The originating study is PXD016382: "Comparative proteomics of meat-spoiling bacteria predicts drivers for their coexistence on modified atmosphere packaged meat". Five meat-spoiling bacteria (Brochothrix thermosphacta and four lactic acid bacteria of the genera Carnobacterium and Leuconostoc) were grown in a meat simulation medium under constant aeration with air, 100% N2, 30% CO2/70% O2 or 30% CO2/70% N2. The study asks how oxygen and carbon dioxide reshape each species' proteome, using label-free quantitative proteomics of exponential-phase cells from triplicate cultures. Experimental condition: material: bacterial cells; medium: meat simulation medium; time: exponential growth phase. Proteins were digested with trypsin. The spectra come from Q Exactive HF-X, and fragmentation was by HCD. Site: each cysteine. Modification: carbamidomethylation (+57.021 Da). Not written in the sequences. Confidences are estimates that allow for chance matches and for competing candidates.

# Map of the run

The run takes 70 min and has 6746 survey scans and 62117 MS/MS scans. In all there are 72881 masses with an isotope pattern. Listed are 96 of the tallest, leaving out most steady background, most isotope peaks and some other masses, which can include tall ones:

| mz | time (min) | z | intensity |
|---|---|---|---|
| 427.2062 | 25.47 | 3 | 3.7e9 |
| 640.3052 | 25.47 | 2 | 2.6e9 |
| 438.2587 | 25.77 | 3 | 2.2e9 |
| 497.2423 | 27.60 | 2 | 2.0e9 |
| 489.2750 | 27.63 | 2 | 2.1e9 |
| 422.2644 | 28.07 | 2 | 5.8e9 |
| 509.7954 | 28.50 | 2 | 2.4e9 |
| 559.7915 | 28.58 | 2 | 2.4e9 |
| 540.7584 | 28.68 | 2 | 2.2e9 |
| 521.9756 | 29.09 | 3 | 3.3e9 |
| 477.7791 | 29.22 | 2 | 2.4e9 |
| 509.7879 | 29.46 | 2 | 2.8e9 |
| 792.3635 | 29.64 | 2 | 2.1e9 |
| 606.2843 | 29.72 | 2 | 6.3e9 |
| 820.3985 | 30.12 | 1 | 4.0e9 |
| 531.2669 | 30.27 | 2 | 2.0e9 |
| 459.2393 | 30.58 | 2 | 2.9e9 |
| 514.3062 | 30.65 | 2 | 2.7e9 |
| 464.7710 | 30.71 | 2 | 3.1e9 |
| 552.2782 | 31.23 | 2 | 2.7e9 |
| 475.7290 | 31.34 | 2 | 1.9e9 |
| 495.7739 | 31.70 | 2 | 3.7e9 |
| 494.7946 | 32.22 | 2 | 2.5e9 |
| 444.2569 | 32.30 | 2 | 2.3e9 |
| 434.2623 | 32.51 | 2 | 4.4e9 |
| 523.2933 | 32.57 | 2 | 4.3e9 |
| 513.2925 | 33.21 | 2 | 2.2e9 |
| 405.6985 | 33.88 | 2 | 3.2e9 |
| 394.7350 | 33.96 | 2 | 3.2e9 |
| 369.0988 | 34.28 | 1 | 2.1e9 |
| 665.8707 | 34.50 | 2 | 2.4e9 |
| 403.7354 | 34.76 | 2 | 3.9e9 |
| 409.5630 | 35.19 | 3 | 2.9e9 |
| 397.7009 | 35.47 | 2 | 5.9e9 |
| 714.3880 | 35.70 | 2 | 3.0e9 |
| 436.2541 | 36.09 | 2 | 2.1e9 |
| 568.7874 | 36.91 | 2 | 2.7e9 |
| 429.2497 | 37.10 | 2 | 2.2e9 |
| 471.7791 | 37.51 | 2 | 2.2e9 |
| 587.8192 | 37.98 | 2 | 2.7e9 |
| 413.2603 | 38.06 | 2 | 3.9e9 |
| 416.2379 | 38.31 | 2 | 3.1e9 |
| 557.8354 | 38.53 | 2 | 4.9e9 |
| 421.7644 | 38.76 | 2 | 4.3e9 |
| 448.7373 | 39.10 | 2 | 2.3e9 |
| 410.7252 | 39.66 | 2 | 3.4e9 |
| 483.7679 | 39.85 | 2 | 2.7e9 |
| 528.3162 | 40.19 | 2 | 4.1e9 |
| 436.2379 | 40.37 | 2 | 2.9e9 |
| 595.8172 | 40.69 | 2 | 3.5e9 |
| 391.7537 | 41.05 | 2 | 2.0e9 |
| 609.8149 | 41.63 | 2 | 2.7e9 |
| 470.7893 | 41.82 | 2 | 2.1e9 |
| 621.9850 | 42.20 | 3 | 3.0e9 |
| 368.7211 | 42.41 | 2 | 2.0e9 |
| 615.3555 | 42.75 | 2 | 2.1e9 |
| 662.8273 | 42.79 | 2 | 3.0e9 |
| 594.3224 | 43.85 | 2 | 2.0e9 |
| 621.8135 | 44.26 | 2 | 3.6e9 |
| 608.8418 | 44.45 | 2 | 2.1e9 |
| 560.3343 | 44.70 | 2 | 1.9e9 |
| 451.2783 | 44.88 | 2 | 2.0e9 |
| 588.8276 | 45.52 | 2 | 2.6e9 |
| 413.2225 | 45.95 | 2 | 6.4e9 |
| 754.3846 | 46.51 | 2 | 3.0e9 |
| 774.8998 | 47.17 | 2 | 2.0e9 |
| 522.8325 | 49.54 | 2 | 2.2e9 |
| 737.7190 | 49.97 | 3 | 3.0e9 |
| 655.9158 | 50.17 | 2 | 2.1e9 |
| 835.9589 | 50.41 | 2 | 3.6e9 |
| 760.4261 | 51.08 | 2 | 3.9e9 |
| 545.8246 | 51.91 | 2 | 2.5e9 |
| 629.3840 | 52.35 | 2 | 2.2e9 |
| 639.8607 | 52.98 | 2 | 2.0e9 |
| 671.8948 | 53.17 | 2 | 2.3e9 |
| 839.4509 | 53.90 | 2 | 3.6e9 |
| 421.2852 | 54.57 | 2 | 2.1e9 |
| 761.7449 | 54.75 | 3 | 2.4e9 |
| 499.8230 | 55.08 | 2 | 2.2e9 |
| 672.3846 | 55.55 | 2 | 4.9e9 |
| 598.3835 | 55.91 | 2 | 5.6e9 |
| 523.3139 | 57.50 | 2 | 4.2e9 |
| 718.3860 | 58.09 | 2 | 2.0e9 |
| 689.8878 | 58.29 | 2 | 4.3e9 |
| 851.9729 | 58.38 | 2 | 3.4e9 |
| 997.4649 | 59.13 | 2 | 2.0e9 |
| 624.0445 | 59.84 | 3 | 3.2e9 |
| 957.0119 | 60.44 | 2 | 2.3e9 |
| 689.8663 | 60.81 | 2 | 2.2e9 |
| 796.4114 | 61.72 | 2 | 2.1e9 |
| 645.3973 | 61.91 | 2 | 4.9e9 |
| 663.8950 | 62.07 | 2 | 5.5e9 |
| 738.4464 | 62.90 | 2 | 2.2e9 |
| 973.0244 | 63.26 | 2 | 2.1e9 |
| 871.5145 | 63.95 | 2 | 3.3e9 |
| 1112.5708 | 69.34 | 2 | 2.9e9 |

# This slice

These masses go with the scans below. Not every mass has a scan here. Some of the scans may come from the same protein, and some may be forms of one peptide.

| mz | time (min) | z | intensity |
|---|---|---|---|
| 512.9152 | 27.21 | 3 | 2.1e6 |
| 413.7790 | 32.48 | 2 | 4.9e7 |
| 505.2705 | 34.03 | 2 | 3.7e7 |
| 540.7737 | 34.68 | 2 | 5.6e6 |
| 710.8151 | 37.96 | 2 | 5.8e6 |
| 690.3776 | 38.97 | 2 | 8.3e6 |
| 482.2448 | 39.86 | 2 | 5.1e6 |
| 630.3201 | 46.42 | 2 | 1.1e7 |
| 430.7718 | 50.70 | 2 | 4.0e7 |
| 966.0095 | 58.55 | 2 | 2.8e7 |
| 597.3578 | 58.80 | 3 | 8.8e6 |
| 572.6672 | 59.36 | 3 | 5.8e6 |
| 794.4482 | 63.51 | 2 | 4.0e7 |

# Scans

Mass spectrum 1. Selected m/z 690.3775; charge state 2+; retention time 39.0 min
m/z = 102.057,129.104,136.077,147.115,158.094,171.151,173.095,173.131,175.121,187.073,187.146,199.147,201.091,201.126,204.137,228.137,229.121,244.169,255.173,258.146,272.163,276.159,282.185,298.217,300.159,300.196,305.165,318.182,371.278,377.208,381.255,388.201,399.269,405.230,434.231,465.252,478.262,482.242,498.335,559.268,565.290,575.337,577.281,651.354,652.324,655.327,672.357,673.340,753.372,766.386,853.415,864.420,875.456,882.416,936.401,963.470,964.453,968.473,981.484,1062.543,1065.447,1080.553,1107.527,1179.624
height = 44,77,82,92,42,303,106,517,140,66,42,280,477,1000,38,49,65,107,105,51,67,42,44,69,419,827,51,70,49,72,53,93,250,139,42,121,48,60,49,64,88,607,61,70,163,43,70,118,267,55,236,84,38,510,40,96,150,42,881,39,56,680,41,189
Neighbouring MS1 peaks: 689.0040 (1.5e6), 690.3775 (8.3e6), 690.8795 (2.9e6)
Plausible peptides:
* SLVVVETSSTTEK: 0.99
Source protein: Uncharacterized protein (CKN69_11345, A0A5F0MCN4)
Fragment annotation:
b2: 201.126
y9: 981.484
b3: 300.196
y10: 1080.553
a2: 173.131
y8: 882.416
internal VV-CO: 171.151
internal VV: 199.147
y7: 753.372
b4: 399.269
y11: 1179.624
y6: 652.324
y9-NH3: 964.453
y9-H2O: 963.470
y1: 147.115
y5: 565.290
y1-H2O: 129.104
y3: 377.208
internal VVV: 298.217
internal VE: 229.121
y9-H2O^2: 482.242
b4-H2O: 381.255
y2-H2O: 258.146
b5: 498.335
y4: 478.262
b3-H2O: 282.185
Imm-E: 102.057
y2: 276.159
y10-H2O: 1062.543

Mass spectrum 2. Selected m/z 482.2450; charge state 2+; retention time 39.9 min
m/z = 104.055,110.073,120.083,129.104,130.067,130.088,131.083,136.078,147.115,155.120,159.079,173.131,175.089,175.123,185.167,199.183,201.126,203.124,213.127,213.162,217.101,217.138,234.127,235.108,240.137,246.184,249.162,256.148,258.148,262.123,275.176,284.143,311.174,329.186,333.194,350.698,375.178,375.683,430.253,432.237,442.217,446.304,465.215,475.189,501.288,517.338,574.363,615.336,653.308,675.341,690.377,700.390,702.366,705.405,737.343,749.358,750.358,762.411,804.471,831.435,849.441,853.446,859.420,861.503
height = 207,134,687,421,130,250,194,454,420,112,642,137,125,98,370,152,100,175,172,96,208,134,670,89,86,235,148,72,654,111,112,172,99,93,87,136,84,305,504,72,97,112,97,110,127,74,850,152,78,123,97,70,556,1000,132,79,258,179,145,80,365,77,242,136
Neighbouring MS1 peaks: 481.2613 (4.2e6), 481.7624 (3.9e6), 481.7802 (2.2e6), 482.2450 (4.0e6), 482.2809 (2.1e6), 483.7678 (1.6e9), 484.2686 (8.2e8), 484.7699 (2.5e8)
Plausible peptides:
* NFSNAPWK: 0.99
Source protein: Uncharacterized protein (CKN69_11345, A0A5F0MCN4)
Fragment annotation:
Imm-F: 120.083
a2: 234.127
y6: 702.366
y3: 430.253
y1-H2O: 129.104
y1: 147.115
y7: 849.441
y1-NH3: 130.088
y5: 615.336
y4: 501.288
b2: 262.123
y2: 333.194
y7-H2O: 831.435

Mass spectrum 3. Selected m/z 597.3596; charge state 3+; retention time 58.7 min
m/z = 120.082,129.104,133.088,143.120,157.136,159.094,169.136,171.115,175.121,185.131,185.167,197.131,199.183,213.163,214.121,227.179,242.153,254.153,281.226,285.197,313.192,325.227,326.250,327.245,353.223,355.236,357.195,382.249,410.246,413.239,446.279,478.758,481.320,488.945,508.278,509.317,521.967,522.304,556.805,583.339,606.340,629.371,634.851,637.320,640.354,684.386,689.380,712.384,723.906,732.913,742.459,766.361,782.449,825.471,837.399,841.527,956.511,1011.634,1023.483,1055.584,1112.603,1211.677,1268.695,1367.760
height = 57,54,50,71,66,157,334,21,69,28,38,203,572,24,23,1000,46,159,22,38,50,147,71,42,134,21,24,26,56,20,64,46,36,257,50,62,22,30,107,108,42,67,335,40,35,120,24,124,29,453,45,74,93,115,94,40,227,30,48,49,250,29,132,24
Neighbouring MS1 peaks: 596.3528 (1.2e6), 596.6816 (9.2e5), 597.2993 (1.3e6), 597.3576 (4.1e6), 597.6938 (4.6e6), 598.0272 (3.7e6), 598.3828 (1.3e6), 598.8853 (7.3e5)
Plausible peptides:
* ILVPVGVGVMIEHSAIR: 0.99
Source protein: Uncharacterized protein (CKN69_11345, A0A5F0MCN4)
Fragment annotation:
b2: 227.179
a2: 199.183
y14^2: 732.913
y12^2: 634.851
internal VP-CO: 169.136
y14^3: 488.945
y10: 1112.603
y8: 956.511
internal VP: 197.131
internal PVG: 254.153
internal VPVG: 353.223
y12: 1268.695
y6: 712.384
y13^2: 684.386
y7: 825.471
y5: 583.339
y10^2: 556.805
y15^2: 782.449
b3: 326.250
y1: 175.121
internal AI-CO: 157.136
y4: 446.279
internal PVGVGV: 509.317
internal PVGVG: 410.246
internal VGVG: 313.192
y9: 1055.584
y8^2: 478.758
y11^2: 606.340
internal LV-CO: 185.167
y15^3 iso1: 522.304
y14-H2O^2: 723.906
y11: 1211.677
internal AI: 185.131
internal LV: 213.163
y13: 1367.760
internal GVG: 214.121
y15^3: 521.967
y7^2: 413.239

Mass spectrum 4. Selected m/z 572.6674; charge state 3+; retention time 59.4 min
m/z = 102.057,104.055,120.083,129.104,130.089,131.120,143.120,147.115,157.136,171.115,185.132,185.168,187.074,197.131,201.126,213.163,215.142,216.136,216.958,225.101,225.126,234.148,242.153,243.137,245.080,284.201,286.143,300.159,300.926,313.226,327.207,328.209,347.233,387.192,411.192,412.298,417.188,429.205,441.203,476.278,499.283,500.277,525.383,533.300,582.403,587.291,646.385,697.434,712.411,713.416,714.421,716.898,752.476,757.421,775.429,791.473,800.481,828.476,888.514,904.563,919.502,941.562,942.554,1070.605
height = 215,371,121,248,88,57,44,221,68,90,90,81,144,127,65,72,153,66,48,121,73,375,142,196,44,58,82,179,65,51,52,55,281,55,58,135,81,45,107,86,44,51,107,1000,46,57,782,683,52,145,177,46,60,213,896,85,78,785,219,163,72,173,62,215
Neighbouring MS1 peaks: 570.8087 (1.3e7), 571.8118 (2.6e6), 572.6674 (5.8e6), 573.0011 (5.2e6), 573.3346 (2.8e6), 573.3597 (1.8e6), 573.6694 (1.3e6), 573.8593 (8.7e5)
Plausible peptides:
* KIAVLGDMLELGELSK: 0.99
Source protein: UDP-N-acetylmuramoyl-tripeptide--D-alanyl-D-alanine ligase (murF, A0A7Z8G501)
Fragment annotation:
y5: 533.300
y7: 775.429
b8: 828.476
y6: 646.385
b7: 697.434
y2: 234.148
Imm-M: 104.055
y3: 347.233
y1-H2O: 129.104
y1: 147.115
y8: 888.514
Imm-E: 102.057
b10: 1070.605
y7-H2O: 757.421
internal LE: 243.137
internal ELG: 300.159
b9: 941.562
internal LE-CO: 215.142
internal GE: 187.074
b4: 412.298
b5: 525.383
internal AV: 171.115
internal IA: 185.132
y1-NH3: 130.089
y4: 476.278
internal LGD: 286.143
internal VL-CO: 185.168
internal LGDM: 417.188
a8: 800.481
internal LE-H2O: 225.126
internal VL: 213.163
internal IA-CO: 157.136
y2-H2O: 216.136
internal LS: 201.126
internal IAV: 284.201
internal GELS: 387.192
b3: 313.226
b6: 582.403
internal ELGE: 429.205
internal AV-CO: 143.120

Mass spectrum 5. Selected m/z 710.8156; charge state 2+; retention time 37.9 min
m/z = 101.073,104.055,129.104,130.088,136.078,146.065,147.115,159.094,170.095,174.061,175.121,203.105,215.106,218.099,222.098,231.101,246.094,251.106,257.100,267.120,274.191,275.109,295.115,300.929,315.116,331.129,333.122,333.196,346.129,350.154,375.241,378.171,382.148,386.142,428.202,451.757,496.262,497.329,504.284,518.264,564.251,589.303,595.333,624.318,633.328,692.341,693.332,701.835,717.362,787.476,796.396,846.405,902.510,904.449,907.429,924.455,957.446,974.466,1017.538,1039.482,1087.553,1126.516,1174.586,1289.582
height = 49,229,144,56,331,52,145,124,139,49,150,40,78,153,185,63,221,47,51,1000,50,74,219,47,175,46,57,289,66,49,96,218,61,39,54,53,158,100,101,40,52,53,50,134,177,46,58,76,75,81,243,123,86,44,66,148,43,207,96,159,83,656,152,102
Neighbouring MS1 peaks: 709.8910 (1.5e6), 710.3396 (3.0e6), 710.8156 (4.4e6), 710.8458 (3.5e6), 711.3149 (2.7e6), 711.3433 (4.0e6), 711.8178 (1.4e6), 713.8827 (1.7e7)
Plausible peptides:
* MYSDQYEESIR: 0.99
Source protein: Uncharacterized protein (CKN69_11345, A0A5F0MCN4)
Fragment annotation:
a2: 267.120
y9: 1126.516
Imm-Y: 136.078
y6: 796.396
Imm-M: 104.055
b2: 295.115
y5: 633.328
y8: 1039.482
y1: 175.121
y7: 924.455
y10: 1289.582
y4: 504.284
y3: 375.241
y7-NH3: 907.429
internal EES: 346.129
b3: 382.148
Imm-Q: 101.073
internal YS: 251.106
internal SDQ: 331.129
Probable co-eluting peptide: NMSIQEQADEVR, charge 2, m/z 710.34; its peaks: b2 246.094, y2 274.191, y4 518.264, y5 589.303, y6 717.362, y7 846.405, y8 974.466, y9 1087.553, y10 1174.586

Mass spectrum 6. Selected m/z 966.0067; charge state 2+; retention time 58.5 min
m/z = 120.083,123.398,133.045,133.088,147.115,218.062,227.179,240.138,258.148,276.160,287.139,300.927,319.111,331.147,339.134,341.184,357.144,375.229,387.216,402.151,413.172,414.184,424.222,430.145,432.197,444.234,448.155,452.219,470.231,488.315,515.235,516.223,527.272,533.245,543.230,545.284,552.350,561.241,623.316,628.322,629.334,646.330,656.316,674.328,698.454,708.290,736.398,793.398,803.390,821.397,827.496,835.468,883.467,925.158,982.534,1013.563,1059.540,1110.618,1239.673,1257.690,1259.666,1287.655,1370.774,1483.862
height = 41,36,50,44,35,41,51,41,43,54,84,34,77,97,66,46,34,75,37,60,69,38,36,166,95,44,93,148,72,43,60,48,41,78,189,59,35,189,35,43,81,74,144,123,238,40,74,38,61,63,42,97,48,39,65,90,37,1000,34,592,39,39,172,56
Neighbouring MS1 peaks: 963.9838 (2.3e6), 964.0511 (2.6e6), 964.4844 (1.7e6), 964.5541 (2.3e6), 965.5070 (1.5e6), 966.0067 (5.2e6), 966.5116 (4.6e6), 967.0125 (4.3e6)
Plausible peptides:
* ETGCLIFPGEEPLLVEK: 0.99
Source protein: UDP-N-acetylmuramoyl-tripeptide--D-alanyl-D-alanine ligase (murF, A0A7Z8G501)
Fragment annotation:
y10: 1110.618
y11: 1257.690
y6: 698.454
b5-H2O: 543.230
b5: 561.241
y12: 1370.774
b4-H2O: 430.145
b6-H2O: 656.316
b6: 674.328
internal GCL: 331.147
internal TGCL: 432.197
b4: 448.155
y9: 1013.563
a5: 533.245
internal TGC: 319.111
y3: 375.229
a6: 646.330
internal PGEE: 413.172
b7: 821.397
b7-H2O: 803.390
y13: 1483.862
y2: 276.160
internal LI: 227.179
Imm-C(cam): 133.045
internal GCLI: 444.234
y2-H2O: 258.148
y4: 488.315
y7: 827.496
Imm-F: 120.083
internal GC: 218.062
a7: 793.398
y1: 147.115
internal PGEEPL: 623.316
internal PLLVE: 552.350
y11-H2O: 1239.673

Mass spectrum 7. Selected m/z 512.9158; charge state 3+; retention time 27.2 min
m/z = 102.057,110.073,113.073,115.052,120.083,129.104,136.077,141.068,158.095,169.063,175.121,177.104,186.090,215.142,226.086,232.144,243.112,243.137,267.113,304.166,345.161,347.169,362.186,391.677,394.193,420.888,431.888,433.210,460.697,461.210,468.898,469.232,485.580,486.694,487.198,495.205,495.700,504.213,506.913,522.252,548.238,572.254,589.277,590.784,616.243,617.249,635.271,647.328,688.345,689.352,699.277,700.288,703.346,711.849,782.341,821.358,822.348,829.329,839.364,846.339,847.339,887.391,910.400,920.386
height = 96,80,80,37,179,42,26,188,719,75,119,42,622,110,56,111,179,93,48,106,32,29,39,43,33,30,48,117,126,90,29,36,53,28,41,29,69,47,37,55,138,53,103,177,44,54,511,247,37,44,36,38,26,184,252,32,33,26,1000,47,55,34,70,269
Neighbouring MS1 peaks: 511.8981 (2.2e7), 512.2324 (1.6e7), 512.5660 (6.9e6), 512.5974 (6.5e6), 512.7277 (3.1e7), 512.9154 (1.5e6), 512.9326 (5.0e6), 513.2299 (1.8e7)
Plausible peptides:
* EM[Oxidation]HESVAEHLNPK: 0.60
Source protein: UDP-N-acetylmuramoyl-tripeptide--D-alanyl-D-alanine ligase (murF, A0A7Z8G501), if the peptide is right
Fragment annotation:
a1: 102.057
Imm-H: 110.073
y1-H2O: 129.104
precursor-H2O^3: 506.913

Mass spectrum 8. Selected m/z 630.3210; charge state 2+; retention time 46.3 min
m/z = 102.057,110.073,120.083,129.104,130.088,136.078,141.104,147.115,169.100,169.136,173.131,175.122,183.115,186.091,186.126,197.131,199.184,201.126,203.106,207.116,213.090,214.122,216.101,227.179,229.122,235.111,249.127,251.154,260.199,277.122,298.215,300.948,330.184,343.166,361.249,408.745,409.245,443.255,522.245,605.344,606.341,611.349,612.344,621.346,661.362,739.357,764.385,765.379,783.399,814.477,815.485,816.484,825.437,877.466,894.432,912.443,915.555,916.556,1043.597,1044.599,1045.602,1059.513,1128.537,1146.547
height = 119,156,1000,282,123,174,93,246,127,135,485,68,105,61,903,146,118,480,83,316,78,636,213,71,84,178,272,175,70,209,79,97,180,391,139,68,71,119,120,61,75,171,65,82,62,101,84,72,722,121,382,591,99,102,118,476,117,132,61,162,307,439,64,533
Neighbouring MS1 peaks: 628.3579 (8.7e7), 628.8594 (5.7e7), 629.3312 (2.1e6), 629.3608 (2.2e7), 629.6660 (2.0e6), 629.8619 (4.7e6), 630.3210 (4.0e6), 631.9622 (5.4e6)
Plausible peptides:
* ISFEGDSYTLK: 0.99
Source protein: Uncharacterized protein (CKN69_11345, A0A5F0MCN4)
Fragment annotation:
Imm-F: 120.083
y7: 783.399
y10: 1146.547
a2: 173.131
b2: 201.126
y8: 912.443
y9: 1059.513
internal SF-CO: 207.116
y1-H2O: 129.104
internal FE-CO: 249.127
y1: 147.115
internal FE: 277.122
b3-H2O: 330.184
internal SF: 235.111
Imm-Y: 136.078
y5: 611.349
y3: 361.249
y1-NH3: 130.088
Imm-E: 102.057
y8-H2O: 894.432
b2-H2O: 183.115
y2: 260.199
y10-H2O: 1128.537

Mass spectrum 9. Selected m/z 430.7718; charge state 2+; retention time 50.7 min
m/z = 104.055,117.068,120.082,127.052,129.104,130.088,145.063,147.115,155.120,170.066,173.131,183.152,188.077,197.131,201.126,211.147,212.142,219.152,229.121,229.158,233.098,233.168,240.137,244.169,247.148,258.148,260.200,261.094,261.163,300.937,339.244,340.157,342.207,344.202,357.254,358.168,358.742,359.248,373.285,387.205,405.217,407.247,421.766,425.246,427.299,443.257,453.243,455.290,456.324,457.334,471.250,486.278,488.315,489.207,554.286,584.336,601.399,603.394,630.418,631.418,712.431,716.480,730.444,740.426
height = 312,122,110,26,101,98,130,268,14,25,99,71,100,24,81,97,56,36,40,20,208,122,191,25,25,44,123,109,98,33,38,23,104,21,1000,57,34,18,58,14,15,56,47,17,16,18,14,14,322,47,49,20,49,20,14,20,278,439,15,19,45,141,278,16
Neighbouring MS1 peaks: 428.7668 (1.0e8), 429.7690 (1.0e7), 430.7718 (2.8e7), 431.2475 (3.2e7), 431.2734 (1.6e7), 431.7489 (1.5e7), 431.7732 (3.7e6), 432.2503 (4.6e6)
Plausible peptides:
* GSLFVPLK: 0.99
Source protein: UDP-N-acetylmuramoyl-tripeptide--D-alanyl-D-alanine ligase (murF, A0A7Z8G501)
Fragment annotation:
y3: 357.254
y5: 603.394
y4: 456.324
y1: 147.115
b3-H2O: 240.137
y6: 716.480
b2: 145.063
y2: 260.200
internal LF-CO: 233.168
a2: 117.068
Imm-F: 120.082
y1-H2O: 129.104
internal SL-CO: 173.131
internal LF: 261.163
y1-NH3: 130.088
internal PL: 211.147
internal SL: 201.126
internal PL-CO: 183.152
precursor-H2O^2: 421.766
b3: 258.148
y3-H2O: 339.244
internal FV-CO: 219.152
y6^2: 358.742
b2-H2O: 127.052
internal FV: 247.148
internal VP: 197.131
internal FVP: 344.202
b5-H2O: 486.278
b4: 405.217
b4-H2O: 387.205
Probable co-eluting peptide: MELDLIK, charge 2, m/z 431.25; its peaks: b2 261.094, y3 373.285, y4 488.315, b4 489.207, y5 601.399, y6 730.444

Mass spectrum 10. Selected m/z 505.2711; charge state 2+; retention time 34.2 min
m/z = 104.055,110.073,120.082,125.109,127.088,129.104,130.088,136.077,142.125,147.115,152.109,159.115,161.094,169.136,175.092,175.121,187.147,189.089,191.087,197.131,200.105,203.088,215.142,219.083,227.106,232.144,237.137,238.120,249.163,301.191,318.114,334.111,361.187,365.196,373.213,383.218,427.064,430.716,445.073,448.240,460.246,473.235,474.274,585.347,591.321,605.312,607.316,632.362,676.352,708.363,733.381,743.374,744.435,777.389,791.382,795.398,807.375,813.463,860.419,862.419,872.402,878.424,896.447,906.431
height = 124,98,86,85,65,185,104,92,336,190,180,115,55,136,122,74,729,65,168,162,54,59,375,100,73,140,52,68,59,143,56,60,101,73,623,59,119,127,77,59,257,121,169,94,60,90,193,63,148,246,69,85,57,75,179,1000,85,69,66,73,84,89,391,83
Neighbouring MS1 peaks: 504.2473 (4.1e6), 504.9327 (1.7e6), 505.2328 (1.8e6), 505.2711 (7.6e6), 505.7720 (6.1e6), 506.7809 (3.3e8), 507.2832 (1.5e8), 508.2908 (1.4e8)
Plausible peptides:
* LTSTFSPEK: 0.99
Source protein: UDP-N-acetylmuramoyl-tripeptide--D-alanyl-D-alanine ligase (murF, A0A7Z8G501)
Fragment annotation:
y7: 795.398
a2: 187.147
y3: 373.213
y8: 896.447
b2: 215.142
y4: 460.246
y6: 708.363
y5: 607.316
y1: 147.115
y1-H2O: 129.104
b2-H2O: 197.131
y1-NH3: 130.088
Imm-F: 120.082
y7-H2O: 777.389
internal PE: 227.106
internal TS: 189.089
internal TS-CO: 161.094
Probable co-eluting peptide: M[Oxidation]ADAMIEGR, charge 2, m/z 505.23; its peaks: y1 175.121, b2 219.083, y2 232.144, b3 334.111, y3 361.187, y4 474.274, y5 605.312, y6 676.352, y7 791.382, y8 862.419

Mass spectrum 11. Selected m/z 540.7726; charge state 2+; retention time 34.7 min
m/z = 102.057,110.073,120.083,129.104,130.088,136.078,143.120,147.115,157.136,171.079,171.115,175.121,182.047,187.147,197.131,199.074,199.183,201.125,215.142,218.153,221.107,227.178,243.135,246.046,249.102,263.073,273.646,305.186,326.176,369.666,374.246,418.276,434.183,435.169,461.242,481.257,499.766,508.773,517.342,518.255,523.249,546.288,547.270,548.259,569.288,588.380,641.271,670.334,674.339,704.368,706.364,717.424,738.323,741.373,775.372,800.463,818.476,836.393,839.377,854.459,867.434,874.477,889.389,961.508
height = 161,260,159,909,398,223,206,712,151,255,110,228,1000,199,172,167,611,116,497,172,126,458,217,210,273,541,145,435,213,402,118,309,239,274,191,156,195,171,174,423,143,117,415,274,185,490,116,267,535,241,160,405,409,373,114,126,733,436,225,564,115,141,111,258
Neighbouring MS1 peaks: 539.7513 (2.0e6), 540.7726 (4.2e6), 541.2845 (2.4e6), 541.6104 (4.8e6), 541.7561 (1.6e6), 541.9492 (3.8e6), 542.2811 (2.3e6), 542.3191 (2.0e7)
Plausible peptides:
* DM[Oxidation]TEAVLSAK: 0.99
Source protein: UDP-N-acetylmuramoyl-tripeptide--D-alanyl-D-alanine ligase (murF, A0A7Z8G501)
Fragment annotation:
y1-H2O: 129.104
y8: 818.476
y1: 147.115
b2: 263.073
y6: 588.380
y3: 305.186
y7: 717.424
y1-NH3: 130.088
y4: 418.276
y5: 517.342
y2: 218.153
precursor-CH4SO^2: 508.773
b2-CH4SO: 199.074
Imm-E: 102.057
y8-H2O: 800.463
y2-NH3: 201.125

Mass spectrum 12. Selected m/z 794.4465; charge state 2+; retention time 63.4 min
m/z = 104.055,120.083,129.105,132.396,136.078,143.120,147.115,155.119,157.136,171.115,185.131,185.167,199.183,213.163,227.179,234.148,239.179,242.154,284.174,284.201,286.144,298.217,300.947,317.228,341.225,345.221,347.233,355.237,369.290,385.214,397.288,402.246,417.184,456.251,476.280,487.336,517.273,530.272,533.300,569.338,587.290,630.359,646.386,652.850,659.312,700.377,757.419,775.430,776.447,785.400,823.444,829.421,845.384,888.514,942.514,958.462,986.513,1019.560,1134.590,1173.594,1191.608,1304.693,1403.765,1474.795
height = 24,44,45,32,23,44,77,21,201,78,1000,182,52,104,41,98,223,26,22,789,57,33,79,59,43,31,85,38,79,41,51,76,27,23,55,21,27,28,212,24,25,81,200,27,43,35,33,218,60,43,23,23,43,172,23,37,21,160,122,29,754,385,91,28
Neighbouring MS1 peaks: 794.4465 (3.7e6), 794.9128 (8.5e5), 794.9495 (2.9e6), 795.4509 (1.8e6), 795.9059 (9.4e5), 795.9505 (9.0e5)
Relative to scan 4, the neutral mass is about 128.10 Da lighter. Shared peaks include that scan's y1, y2, y3, y4, y5, y6, y7 and y8. Shifted by that mass: that scan's b4 to 284.201 (b3 here), b5 to 397.288 (b4 here), b7 to 569.338 (b6 here), b8 to 700.377 (b7 here), b10 to 942.514 (b9 here).
Plausible peptides:
* IAVLGDMLELGELSK: 0.99
Source protein: UDP-N-acetylmuramoyl-tripeptide--D-alanyl-D-alanine ligase (murF, A0A7Z8G501)
Fragment annotation:
b2: 185.131
b3: 284.201
y11: 1191.608
y12: 1304.693
y7: 775.430
y5: 533.300
a2: 157.136
y6: 646.386
internal VL-CO: 185.167
y8: 888.514
y9: 1019.560
y10: 1134.590
internal VL: 213.163
y2: 234.148
y13: 1403.765
y3: 347.233
a4: 369.290
internal AV: 171.115
y1: 147.115
internal LGD: 286.144
y4: 476.280
b4: 397.288
y1-H2O: 129.105
internal AV-CO: 143.120
internal AVLG: 341.225
internal VLGD: 385.214
b7: 700.377
y7-H2O: 757.419
y11-H2O: 1173.594
y14: 1474.795
internal LGDM: 417.184
y12^2: 652.850
b6: 569.338
Imm-M: 104.055
b9: 942.514

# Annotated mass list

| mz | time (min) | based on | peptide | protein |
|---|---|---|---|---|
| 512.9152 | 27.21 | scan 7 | EM[Oxidation]HESVAEHLNPK (uncertain) | murF, if the peptide is right |
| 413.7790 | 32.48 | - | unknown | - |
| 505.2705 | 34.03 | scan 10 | LTSTFSPEK | murF |
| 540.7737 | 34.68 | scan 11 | DM[Oxidation]TEAVLSAK | murF |
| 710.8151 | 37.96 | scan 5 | MYSDQYEESIR | Uncharacterized protein (A0A5F0MCN4) |
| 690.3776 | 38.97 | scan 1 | SLVVVETSSTTEK | Uncharacterized protein (A0A5F0MCN4) |
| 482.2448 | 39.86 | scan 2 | NFSNAPWK | Uncharacterized protein (A0A5F0MCN4) |
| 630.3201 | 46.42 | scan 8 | ISFEGDSYTLK | Uncharacterized protein (A0A5F0MCN4) |
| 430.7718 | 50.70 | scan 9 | GSLFVPLK | murF |
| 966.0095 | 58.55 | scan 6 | ETGCLIFPGEEPLLVEK | murF |
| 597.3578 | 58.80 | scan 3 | ILVPVGVGVMIEHSAIR | Uncharacterized protein (A0A5F0MCN4) |
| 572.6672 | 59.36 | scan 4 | KIAVLGDMLELGELSK | murF |
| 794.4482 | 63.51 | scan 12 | IAVLGDMLELGELSK | murF |

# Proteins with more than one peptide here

- Scans 1, 2, 3, 5 and 8: 5 peptides of Uncharacterized protein (CKN69_11345, A0A5F0MCN4). These scans cover residues 101-108, 111-123, 184-200, 203-213 and 219-229 of its 247 residues.
- Scans 4, 6, 9, 10, 11 and 12: 6 peptides of UDP-N-acetylmuramoyl-tripeptide--D-alanyl-D-alanine ligase (murF, A0A7Z8G501). These scans cover residues 39-46, 120-129, 215-231, 358-373 and 405-413 of its 459 residues. Scan 7 may belong here too.